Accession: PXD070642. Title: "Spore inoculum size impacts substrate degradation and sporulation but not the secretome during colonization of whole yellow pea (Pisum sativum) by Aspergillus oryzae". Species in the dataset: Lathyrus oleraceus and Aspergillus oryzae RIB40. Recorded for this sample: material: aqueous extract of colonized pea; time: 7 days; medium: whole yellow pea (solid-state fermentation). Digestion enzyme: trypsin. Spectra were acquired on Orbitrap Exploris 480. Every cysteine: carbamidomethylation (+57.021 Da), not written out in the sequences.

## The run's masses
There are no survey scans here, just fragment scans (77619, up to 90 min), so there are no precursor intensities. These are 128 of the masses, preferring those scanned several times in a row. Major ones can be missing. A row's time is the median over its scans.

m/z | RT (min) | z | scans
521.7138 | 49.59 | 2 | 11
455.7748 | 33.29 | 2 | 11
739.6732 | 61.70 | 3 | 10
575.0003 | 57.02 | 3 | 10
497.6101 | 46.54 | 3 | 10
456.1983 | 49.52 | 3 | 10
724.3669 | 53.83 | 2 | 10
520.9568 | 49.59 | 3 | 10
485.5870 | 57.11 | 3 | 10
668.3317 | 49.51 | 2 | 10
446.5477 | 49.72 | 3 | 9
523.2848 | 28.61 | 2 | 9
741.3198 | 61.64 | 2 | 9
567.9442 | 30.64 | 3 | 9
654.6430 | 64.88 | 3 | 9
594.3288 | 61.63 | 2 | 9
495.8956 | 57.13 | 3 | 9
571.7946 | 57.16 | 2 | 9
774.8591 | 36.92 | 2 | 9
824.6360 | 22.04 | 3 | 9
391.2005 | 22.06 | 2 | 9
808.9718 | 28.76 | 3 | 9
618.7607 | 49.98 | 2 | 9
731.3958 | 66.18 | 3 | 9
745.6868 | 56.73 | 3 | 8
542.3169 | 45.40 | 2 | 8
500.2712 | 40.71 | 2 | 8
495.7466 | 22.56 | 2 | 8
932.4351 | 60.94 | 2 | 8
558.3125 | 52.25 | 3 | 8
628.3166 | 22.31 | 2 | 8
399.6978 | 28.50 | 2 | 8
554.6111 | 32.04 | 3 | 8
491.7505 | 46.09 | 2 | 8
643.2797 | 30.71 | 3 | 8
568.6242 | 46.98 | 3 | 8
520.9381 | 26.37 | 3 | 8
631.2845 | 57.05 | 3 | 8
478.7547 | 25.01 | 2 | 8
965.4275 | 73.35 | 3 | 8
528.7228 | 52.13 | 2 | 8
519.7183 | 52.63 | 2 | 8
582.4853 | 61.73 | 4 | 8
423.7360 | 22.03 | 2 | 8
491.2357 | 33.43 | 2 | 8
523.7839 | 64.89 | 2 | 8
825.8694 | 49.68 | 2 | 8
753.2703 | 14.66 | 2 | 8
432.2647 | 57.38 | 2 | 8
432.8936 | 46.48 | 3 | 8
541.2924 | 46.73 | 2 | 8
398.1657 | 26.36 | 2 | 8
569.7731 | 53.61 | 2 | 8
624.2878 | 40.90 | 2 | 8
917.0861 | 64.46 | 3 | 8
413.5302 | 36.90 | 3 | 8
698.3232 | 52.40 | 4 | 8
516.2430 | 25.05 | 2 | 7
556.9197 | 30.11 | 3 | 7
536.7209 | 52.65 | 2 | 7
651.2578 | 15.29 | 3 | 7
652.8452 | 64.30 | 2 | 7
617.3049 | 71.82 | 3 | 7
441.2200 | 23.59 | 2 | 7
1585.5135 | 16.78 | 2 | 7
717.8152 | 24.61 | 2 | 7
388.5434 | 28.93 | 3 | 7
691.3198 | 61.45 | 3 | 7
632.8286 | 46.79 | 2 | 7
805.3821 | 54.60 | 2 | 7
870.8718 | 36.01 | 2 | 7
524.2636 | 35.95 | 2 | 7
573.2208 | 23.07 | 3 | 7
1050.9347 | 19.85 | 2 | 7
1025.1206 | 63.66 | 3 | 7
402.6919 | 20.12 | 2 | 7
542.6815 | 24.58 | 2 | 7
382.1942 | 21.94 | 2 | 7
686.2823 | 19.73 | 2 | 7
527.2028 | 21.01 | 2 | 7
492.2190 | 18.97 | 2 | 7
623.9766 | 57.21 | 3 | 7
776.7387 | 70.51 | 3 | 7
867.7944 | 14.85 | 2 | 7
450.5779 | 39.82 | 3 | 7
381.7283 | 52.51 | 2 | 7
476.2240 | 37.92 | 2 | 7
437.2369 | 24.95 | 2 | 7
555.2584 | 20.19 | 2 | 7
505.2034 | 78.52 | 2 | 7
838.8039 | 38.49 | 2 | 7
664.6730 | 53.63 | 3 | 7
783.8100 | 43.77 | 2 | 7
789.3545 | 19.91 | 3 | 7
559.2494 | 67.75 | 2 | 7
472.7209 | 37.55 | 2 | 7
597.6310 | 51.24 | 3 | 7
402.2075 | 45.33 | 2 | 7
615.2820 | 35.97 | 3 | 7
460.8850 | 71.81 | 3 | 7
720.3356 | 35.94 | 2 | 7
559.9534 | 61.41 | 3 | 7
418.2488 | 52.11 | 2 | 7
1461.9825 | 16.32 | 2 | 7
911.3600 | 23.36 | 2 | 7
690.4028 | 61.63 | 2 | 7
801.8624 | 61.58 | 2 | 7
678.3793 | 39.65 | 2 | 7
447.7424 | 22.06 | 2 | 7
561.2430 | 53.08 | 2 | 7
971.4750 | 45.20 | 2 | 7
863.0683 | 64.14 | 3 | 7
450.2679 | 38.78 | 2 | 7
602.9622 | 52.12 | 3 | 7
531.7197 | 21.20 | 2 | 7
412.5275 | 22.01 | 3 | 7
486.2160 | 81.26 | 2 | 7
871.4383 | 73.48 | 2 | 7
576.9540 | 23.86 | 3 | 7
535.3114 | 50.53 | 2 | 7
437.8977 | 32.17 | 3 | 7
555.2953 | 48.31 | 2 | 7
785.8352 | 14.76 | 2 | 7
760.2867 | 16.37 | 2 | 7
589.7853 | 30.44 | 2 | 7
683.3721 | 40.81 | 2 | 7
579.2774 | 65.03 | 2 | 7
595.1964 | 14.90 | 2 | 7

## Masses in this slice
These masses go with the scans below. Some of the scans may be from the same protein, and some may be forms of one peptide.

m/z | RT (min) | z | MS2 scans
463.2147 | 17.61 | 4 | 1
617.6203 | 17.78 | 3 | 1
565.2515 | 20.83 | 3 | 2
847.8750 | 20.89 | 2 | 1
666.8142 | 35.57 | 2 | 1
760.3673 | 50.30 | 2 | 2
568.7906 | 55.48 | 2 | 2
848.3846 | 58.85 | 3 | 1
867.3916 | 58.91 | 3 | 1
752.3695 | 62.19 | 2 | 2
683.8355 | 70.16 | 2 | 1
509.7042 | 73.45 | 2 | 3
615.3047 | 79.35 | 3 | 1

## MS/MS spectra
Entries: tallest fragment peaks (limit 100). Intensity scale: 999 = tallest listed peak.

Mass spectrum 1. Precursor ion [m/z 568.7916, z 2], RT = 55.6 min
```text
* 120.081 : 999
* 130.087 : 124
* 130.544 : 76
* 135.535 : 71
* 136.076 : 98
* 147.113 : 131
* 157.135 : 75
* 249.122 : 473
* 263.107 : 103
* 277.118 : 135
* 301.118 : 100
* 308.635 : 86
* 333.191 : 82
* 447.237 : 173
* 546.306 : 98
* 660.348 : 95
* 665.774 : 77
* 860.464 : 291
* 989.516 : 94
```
Ranked matches:
1) FESLNVNWK 0.99
Explained peaks: 120.081: imm. F, 130.087: y1-NH3, 147.113: y1, 249.122: a2, 277.118: b2, 333.191: y2, 447.237: y3, 546.306: y4, 660.348: y5, 860.464: y7, 989.516: y8

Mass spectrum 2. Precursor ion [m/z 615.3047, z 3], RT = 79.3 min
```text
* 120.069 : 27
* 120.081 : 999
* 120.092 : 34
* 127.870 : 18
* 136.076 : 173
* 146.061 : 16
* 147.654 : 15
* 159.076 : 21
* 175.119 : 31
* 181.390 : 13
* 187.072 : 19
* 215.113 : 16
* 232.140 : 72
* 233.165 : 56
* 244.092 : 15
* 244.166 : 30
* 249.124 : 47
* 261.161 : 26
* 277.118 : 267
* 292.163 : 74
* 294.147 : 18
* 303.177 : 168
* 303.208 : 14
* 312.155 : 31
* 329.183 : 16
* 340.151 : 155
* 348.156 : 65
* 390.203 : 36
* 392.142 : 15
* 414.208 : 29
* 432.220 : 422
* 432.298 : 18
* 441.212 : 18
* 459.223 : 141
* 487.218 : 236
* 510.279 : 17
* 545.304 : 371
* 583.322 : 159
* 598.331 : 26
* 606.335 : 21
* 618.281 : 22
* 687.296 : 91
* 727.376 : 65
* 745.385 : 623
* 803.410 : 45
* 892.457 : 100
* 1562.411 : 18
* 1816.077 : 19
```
Ranked matches:
1) DAGFNLYFLGYPAGNPK 0.75
2) another sequence or form 0.25
Explained peaks: 120.081: imm. F, 136.076: imm. Y, 159.076: a2, 187.072: b2, 244.092: b3, 244.166: y2, 292.163: y6^2, 583.322: y6, 618.281: b6, 727.376: y13^2, 803.410: y8

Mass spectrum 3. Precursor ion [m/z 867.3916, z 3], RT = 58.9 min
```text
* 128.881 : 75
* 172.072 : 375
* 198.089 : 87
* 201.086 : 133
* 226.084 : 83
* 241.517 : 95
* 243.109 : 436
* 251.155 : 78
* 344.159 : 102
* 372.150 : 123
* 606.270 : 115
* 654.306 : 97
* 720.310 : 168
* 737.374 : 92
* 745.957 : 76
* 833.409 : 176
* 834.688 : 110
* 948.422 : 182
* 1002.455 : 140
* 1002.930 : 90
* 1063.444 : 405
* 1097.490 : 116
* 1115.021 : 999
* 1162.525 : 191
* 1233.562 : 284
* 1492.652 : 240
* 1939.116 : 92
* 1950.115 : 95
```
Ranked matches:
1) GNAEPQGFGHICVAVDDLNAACER 0.99
Explained peaks: 172.072: b2, 201.086: int AE, 226.084: b3-NH3, 243.109: b3, 344.159: a4, 372.150: b4, 606.270: y5, 720.310: y6, 833.409: y7, 948.422: y8, 1002.455: y18^2, 1063.444: y9, 1115.021: y20^2, 1162.525: y10, 1233.562: y11, 1492.652: y13

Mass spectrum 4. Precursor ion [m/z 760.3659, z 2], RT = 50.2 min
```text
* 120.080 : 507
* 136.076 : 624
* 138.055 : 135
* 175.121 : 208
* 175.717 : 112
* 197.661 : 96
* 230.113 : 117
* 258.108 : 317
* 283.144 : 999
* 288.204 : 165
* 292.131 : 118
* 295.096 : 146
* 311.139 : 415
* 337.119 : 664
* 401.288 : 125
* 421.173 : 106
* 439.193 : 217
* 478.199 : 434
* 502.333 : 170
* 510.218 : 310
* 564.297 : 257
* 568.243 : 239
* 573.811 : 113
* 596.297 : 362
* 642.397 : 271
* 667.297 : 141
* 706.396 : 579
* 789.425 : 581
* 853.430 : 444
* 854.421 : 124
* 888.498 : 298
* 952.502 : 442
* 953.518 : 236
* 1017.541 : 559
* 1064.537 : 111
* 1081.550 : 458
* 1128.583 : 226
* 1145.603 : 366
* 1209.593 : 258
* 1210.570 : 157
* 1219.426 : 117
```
Ranked matches:
1) FYQEVM[Oxidation]GM[Oxidation]TLLR 0.99
Explained peaks: 120.080: imm. F, 136.076: imm. Y, 175.121: y1, 230.113: int QE-CO, 258.108: int QE, 283.144: a2, 288.204: y2, 292.131: int YQ, 311.139: b2, 401.288: y3, 421.173: int YQE, 439.193: b3, 502.333: y4, 568.243: b4, 596.297: y10-H2O^2, 642.397: y6-CH4SO, 667.297: b5, 706.396: y6, 853.430: y7, 888.498: y8-CH4SO, 952.502: y8, 1017.541: y9-CH4SO, 1081.550: y9, 1145.603: y10-CH4SO, 1209.593: y10

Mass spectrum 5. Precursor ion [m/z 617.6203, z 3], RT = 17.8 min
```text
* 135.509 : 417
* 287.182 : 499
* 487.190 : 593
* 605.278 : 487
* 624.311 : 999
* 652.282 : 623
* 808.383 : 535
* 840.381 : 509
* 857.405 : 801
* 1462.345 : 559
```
Ranked matches:
1) RHNEDVGTTTDTANYR with an M+1 precursor 0.90
Explained peaks: 624.311: y5, 652.282: b5, 808.383: b7, 840.381: y7

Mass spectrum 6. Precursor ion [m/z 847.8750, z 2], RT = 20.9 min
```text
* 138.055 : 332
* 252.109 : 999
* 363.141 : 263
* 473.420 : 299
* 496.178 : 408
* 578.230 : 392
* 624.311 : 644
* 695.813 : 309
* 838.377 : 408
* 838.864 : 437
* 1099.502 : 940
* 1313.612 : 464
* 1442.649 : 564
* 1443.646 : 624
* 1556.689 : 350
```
Ranked matches:
1) HNEDVGTTTDTANYR with an M+1 precursor 0.90
Explained peaks: 252.109: b2, 363.141: b3-H2O, 496.178: b4, 578.230: b5-NH3, 624.311: y5, 838.377: parent-H2O^2, 838.864: parent-NH3^2, 1099.502: y10, 1313.612: y12, 1442.649: y13, 1443.646: y13 isotope, 1556.689: y14

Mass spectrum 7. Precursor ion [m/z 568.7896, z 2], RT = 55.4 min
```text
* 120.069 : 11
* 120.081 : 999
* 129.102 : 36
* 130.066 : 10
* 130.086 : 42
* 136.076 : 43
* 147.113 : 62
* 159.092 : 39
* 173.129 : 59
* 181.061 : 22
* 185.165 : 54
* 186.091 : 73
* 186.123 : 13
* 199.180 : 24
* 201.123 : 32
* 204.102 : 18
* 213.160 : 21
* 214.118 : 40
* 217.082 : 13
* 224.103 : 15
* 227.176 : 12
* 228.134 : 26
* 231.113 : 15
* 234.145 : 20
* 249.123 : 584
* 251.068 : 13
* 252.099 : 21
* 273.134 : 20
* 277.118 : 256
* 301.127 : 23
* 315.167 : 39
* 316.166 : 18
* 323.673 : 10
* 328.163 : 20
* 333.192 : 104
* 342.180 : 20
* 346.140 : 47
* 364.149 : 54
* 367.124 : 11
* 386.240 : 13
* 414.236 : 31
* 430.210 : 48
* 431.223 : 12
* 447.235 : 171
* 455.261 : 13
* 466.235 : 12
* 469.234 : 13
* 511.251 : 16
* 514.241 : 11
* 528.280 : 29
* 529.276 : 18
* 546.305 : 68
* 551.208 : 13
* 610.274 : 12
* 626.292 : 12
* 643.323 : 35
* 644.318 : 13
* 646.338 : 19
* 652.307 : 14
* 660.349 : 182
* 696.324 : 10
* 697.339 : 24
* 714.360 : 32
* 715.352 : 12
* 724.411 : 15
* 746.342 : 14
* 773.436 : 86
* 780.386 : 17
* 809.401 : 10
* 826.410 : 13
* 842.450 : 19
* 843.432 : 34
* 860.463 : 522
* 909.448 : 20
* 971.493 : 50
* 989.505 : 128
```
The same precursor as scan 1 and at about the same time. Recurring here: scan 1's b2, y1, y2, y3, y4, y5, y7 and y8.
Ranked matches:
1) FESLNVNWK 0.99
Explained peaks: 120.081: imm. F, 129.102: y1-H2O, 130.086: y1-NH3, 147.113: y1, 159.092: imm. W, 173.129: int SL-CO, 186.123: int NV-CO, 201.123: int SL, 214.118: int NV, 217.082: int ES, 228.134: int LN, 249.123: a2, 277.118: b2, 315.167: int SLN, 316.166: y2-NH3, 328.163: int NVN, 333.192: y2, 346.140: b3-H2O, 364.149: b3, 414.236: int SLNV, 430.210: y3-NH3, 447.235: y3, 514.241: int NVNW, 529.276: y4-NH3, 546.305: y4, 643.323: y5-NH3, 660.349: y5, 773.436: y6, 842.450: y7-H2O, 843.432: y7-NH3, 860.463: y7, 971.493: y8-H2O, 989.505: y8

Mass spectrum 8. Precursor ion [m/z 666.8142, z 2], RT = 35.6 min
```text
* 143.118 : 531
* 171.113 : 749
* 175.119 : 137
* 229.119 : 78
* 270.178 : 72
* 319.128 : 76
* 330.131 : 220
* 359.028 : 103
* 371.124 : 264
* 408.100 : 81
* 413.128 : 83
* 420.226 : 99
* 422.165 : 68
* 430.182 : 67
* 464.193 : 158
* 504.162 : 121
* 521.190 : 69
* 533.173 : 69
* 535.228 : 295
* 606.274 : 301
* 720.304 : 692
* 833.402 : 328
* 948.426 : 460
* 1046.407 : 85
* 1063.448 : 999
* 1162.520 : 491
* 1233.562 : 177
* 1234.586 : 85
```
Compared with scan 3, this peptide measures about 1267.54 Da lighter. The peaks in common include that scan's y5, y6, y7, y8, y9, y10 and y11.
Ranked matches:
1) VAVDDLNAACER 0.99
Explained peaks: 143.118: a2, 171.113: b2, 175.119: y1, 229.119: int DL, 270.178: b3, 330.131: int VDD, 464.193: y3, 535.228: y4, 606.274: y5, 720.304: y6, 833.402: y7, 948.426: y8, 1046.407: y9-NH3, 1063.448: y9, 1162.520: y10, 1233.562: y11

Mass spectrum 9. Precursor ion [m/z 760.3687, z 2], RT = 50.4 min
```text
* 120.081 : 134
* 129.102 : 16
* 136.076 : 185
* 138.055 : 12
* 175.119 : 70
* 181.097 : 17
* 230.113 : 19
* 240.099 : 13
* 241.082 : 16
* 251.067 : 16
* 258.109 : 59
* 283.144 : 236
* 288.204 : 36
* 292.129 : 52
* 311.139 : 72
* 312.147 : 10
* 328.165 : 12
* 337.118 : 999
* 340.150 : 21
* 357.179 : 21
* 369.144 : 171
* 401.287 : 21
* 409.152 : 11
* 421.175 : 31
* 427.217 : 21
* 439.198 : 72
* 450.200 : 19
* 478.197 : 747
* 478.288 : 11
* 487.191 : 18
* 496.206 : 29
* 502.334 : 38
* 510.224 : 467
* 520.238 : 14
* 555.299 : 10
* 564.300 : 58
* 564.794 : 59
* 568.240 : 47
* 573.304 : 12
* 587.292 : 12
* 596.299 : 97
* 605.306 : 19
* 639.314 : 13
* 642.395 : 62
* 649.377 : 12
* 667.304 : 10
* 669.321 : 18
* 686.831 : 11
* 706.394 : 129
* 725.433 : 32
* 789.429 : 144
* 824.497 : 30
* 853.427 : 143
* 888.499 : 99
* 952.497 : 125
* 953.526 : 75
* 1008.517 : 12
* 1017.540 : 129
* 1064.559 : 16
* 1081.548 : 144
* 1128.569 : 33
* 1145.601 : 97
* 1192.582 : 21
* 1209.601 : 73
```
Same precursor as scan 4 and at about the same time. Recurring here: that scan's y2, y3, y4, y6, y7, y8, y9 and y10.
Ranked matches:
1) FYQEVM[Oxidation]GM[Oxidation]TLLR 0.99
Explained peaks: 120.081: imm. F, 136.076: imm. Y, 175.119: y1, 283.144: a2, 288.204: y2, 311.139: b2, 357.179: int QEV, 401.287: y3, 421.175: int YQE, 427.217: y7^2, 439.198: b3, 502.334: y4, 520.238: int YQEV, 568.240: b4, 573.304: y10-CH4SO^2, 596.299: y10-H2O^2, 605.306: y10^2, 639.314: a5, 642.395: y6-CH4SO, 649.377: y5, 667.304: b5, 686.831: y11^2, 706.394: y6, 789.429: y7-CH4SO, 853.427: y7, 888.499: y8-CH4SO, 952.497: y8, 1017.540: y9-CH4SO, 1081.548: y9, 1145.601: y10-CH4SO, 1192.582: y10-NH3, 1209.601: y10

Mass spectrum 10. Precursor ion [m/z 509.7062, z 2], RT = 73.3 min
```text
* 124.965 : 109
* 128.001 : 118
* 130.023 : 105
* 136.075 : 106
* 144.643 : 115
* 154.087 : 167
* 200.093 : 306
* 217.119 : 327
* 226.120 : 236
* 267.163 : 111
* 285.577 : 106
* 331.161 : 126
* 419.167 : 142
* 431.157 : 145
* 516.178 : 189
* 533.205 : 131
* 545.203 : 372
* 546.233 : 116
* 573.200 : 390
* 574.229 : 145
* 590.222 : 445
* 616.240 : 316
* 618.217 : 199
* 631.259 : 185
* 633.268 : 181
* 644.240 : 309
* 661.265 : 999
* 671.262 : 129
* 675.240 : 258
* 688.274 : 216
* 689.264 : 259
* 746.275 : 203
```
Ranked matches: none found

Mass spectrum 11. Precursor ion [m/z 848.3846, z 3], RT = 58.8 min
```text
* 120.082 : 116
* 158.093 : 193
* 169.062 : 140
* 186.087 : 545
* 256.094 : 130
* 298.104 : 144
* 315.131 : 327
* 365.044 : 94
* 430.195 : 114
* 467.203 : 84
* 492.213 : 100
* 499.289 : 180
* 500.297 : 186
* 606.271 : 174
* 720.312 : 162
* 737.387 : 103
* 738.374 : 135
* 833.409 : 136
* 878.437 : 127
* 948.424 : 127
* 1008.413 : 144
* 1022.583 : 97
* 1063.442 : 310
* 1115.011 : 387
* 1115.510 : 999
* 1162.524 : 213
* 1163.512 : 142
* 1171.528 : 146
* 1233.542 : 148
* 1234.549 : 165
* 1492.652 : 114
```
Relative to scan 3, the neutral mass is about 57.02 Da lighter. Shared peaks include that scan's y6, y7, y8, y9, y10, y11, y13 and y20^2. Moved by the same mass: that scan's b3 to 186.087 (b2 here), b4 to 315.131 (b3 here).
Ranked matches:
1) NAEPQGFGHICVAVDDLNAACER 0.90
Explained peaks: 120.082: imm. F, 158.093: a2, 169.062: b2-NH3, 186.087: b2, 298.104: b3-NH3, 315.131: b3, 606.271: y5, 720.312: y6, 833.409: y7, 948.424: y8, 1063.442: y9, 1115.011: y20^2, 1115.510: y20^2 isotope, 1162.524: y10, 1233.542: y11, 1234.549: y11 isotope, 1492.652: y13

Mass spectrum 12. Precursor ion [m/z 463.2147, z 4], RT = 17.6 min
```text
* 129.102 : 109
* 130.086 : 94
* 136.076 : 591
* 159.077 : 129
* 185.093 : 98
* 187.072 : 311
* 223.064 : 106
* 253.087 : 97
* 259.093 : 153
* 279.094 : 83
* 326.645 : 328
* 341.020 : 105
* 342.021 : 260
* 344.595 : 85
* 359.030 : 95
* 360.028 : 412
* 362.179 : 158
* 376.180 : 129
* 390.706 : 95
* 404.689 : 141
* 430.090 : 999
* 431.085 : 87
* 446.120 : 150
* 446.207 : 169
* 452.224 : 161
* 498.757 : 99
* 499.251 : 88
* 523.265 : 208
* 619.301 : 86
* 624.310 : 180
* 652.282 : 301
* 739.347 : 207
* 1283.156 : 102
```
Ranked matches:
1) RHNEDVGTTTDTANYR 0.90
Explained peaks: 136.076: imm. Y, 326.645: b5^2, 376.180: b6^2, 404.689: b7^2, 446.207: b8-H2O^2, 452.224: y3, 523.265: y4, 624.310: y5, 652.282: b5, 739.347: y6

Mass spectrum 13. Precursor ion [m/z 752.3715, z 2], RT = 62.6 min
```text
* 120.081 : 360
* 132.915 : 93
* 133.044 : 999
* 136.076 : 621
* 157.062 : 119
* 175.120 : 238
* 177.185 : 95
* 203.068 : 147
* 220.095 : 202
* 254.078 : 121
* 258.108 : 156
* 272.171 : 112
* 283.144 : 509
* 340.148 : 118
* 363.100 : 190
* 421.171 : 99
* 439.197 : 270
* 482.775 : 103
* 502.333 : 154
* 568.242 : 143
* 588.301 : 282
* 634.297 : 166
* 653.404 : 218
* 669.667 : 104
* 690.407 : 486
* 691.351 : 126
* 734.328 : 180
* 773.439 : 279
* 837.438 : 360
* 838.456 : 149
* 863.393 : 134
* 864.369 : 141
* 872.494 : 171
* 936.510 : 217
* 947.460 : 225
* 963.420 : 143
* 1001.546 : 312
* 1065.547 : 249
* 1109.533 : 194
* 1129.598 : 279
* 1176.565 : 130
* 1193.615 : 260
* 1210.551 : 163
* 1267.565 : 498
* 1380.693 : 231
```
Against scan 4, the neutral mass is about 15.99 Da lighter. Recurring here: scan 4's b3, b4, y1 and y4. Moved by the same mass: that scan's y6 to 690.407, y7 to 837.438, y8 to 936.510, y9 to 1065.547, y10 to 1193.615.
Ranked matches:
1) FYQEVM[Oxidation]GMTLLR 0.98
Explained peaks: 120.081: imm. F, 136.076: imm. Y, 175.120: y1, 258.108: int QE, 283.144: a2, 421.171: int YQE, 439.197: b3, 502.333: y4, 568.242: b4, 588.301: y10-H2O^2, 690.407: y6, 773.439: y7-CH4SO, 837.438: y7, 936.510: y8, 1001.546: y9-CH4SO, 1065.547: y9, 1176.565: y10-NH3, 1193.615: y10

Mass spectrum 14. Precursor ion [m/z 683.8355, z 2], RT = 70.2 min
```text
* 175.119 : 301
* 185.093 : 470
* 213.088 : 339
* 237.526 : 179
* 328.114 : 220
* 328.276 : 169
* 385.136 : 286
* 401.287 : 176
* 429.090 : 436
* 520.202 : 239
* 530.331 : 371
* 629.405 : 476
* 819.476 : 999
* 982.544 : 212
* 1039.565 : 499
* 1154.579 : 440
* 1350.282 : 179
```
Ranked matches:
1) DPDGYW[Trp->Kynurenin]VELIR 0.90
Explained peaks: 175.119: y1, 185.093: a2, 213.088: b2, 328.114: b3, 385.136: b4, 401.287: y3, 530.331: y4, 629.405: y5, 819.476: y6, 982.544: y7, 1039.565: y8, 1154.579: y9

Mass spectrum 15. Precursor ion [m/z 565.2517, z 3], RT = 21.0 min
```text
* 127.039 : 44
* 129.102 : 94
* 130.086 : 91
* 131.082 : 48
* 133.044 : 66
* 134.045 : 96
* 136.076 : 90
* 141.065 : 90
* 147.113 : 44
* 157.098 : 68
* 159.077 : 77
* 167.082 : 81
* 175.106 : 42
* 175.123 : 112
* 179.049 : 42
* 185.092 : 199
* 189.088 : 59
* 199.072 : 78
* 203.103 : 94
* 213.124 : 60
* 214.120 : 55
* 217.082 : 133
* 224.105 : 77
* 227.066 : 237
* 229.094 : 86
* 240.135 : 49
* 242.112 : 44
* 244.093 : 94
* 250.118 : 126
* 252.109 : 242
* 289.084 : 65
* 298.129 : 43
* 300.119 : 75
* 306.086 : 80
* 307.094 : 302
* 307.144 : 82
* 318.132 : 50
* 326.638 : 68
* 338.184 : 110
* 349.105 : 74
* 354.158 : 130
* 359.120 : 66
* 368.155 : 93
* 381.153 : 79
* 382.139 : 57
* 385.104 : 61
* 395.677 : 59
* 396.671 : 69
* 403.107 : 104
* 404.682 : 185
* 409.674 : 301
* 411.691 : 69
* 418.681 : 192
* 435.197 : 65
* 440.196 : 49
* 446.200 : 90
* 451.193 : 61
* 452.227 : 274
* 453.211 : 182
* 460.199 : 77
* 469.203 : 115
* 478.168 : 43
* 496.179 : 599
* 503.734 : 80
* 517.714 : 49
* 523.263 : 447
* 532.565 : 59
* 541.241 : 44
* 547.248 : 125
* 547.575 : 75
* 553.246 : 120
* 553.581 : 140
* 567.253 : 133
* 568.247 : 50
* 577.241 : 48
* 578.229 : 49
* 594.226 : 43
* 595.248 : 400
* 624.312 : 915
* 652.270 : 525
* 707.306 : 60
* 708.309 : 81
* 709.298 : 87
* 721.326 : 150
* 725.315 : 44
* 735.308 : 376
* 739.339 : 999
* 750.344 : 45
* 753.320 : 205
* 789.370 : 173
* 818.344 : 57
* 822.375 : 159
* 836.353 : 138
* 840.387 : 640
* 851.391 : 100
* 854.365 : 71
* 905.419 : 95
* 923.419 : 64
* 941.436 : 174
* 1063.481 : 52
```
Relative to scan 12, this peptide measures about 156.10 Da lighter. Shared peaks include scan 12's y3, y4, y5 and y6. Moved by the same mass, divided by the ion's charge: that scan's b5 to 496.179 (b4 here), b6^2 to 298.129 (b5^2 here), b7^2 to 326.638 (b6^2 here).
Ranked matches:
1) HNEDVGTTTDTANYR 0.99
Explained peaks: 129.102: int VG-CO, 131.082: int GT-CO, 136.076: imm. Y, 141.065: int GT-H2O, 157.098: int VG, 159.077: int GT, 185.092: int TT-H2O, 189.088: int TD-CO, 199.072: int TD-H2O, 203.103: int TT, 217.082: int TD, 244.093: int NE, 252.109: b2, 298.129: b5^2, 300.119: int TTD-H2O, 318.132: int TTD, 326.638: b6^2, 338.184: y2, 359.120: int NED, 368.155: b7-H2O^2, 381.153: b3, 411.691: y7-H2O^2, 418.681: b8-H2O^2, 435.197: y3-NH3, 452.227: y3, 469.203: b9-H2O^2, 478.168: b4-H2O, 496.179: b4, 523.263: y4, 567.253: a5, 577.241: b5-H2O, 578.229: b5-NH3, 595.248: b5, 624.312: y5, 652.270: b6, 721.326: y6-H2O, 735.308: b7-H2O, 739.339: y6, 753.320: b7, 822.375: y7-H2O, 836.353: b8-H2O, 840.387: y7, 854.365: b8, 923.419: y8-H2O, 941.436: y8

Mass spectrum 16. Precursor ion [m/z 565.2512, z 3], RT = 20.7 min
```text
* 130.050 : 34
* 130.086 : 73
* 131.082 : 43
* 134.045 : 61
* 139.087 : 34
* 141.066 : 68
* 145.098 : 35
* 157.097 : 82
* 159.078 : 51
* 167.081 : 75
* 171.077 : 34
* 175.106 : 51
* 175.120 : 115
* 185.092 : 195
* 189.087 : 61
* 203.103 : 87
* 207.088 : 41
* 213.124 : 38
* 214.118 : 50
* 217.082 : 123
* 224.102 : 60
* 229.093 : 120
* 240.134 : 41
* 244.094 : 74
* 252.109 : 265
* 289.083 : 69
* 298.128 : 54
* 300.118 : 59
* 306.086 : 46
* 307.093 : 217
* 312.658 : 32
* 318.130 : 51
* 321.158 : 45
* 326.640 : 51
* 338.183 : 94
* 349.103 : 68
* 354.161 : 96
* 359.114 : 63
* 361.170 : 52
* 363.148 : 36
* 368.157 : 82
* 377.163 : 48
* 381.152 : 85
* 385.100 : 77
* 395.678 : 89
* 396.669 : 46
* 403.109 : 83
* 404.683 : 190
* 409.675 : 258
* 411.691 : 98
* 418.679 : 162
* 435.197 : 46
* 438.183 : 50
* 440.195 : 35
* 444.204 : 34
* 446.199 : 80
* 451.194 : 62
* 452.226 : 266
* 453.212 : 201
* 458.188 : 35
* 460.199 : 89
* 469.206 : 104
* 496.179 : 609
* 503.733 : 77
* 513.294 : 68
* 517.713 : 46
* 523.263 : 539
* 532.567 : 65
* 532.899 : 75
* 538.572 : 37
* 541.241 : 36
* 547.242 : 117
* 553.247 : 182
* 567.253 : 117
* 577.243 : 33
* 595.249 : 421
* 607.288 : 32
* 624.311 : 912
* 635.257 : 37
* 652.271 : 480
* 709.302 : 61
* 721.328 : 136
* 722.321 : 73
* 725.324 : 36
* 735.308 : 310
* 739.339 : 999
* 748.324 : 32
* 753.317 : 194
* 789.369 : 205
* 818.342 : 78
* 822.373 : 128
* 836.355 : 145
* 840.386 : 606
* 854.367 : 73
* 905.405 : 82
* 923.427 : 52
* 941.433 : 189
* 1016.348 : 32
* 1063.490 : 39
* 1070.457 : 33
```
Same precursor as scan 15 and at about the same time. The peaks in common include scan 15's b8, y2, y3, y4, y5, y6, y7 and y8.
Ranked matches:
1) HNEDVGTTTDTANYR 0.99
Explained peaks: 131.082: int GT-CO, 141.066: int GT-H2O, 157.097: int VG, 159.078: int GT, 175.106: int TT-CO, 175.120: y1, 185.092: int TT-H2O, 189.087: int TD-CO, 203.103: int TT, 217.082: int TD, 244.094: int NE, 252.109: b2, 298.128: b5^2, 300.118: int TTD-H2O, 312.658: y5^2, 318.130: int TTD, 321.158: y2-NH3, 326.640: b6^2, 338.183: y2, 361.170: y6-H2O^2, 368.157: b7-H2O^2, 377.163: b7^2, 381.152: b3, 411.691: y7-H2O^2, 418.679: b8-H2O^2, 435.197: y3-NH3, 452.226: y3, 458.188: int NEDV, 469.206: b9-H2O^2, 496.179: b4, 523.263: y4, 567.253: a5, 577.243: b5-H2O, 595.249: b5, 607.288: y5-NH3, 624.311: y5, 652.271: b6, 721.328: y6-H2O, 725.324: a7, 735.308: b7-H2O, 739.339: y6, 753.317: b7, 822.373: y7-H2O, 836.355: b8-H2O, 840.386: y7, 854.367: b8, 923.427: y8-H2O, 941.433: y8

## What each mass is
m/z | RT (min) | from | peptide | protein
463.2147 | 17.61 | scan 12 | RHNEDVGTTTDTANYR | Lactoylglutathione lyase (Q2UM50)
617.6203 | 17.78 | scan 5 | RHNEDVGTTTDTANYR with an M+1 precursor | Lactoylglutathione lyase (Q2UM50)
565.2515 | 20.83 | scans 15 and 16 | HNEDVGTTTDTANYR | Lactoylglutathione lyase (Q2UM50)
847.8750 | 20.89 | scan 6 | HNEDVGTTTDTANYR with an M+1 precursor | Lactoylglutathione lyase (Q2UM50)
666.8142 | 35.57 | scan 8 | VAVDDLNAACER | Lactoylglutathione lyase (Q2UM50)
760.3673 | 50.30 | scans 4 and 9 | FYQEVM[Oxidation]GM[Oxidation]TLLR | Lactoylglutathione lyase (Q2UM50)
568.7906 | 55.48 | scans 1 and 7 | FESLNVNWK | Lactoylglutathione lyase (Q2UM50)
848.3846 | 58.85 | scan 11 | NAEPQGFGHICVAVDDLNAACER | Lactoylglutathione lyase (Q2UM50)
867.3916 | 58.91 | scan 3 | GNAEPQGFGHICVAVDDLNAACER | Lactoylglutathione lyase (Q2UM50)
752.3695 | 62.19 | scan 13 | FYQEVM[Oxidation]GMTLLR | Lactoylglutathione lyase (Q2UM50)
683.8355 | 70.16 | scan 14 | DPDGYW[Trp->Kynurenin]VELIR | Lactoylglutathione lyase (Q2UM50)
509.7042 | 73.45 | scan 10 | unlabelled | -
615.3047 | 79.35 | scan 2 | DAGFNLYFLGYPAGNPK (uncertain) | Lactoylglutathione lyase (Q2UM50), if the peptide is right

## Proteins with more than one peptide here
- Scans 1, 3, 4, 5, 6, 7, 8, 9, 11, 12, 13, 14, 15 and 16: 8 peptides of Lactoylglutathione lyase (AO090003000140, Q2UM50). These scans cover residues 139-165, 182-193 and 250-282 of its 318 residues. Scan 2 may belong here too.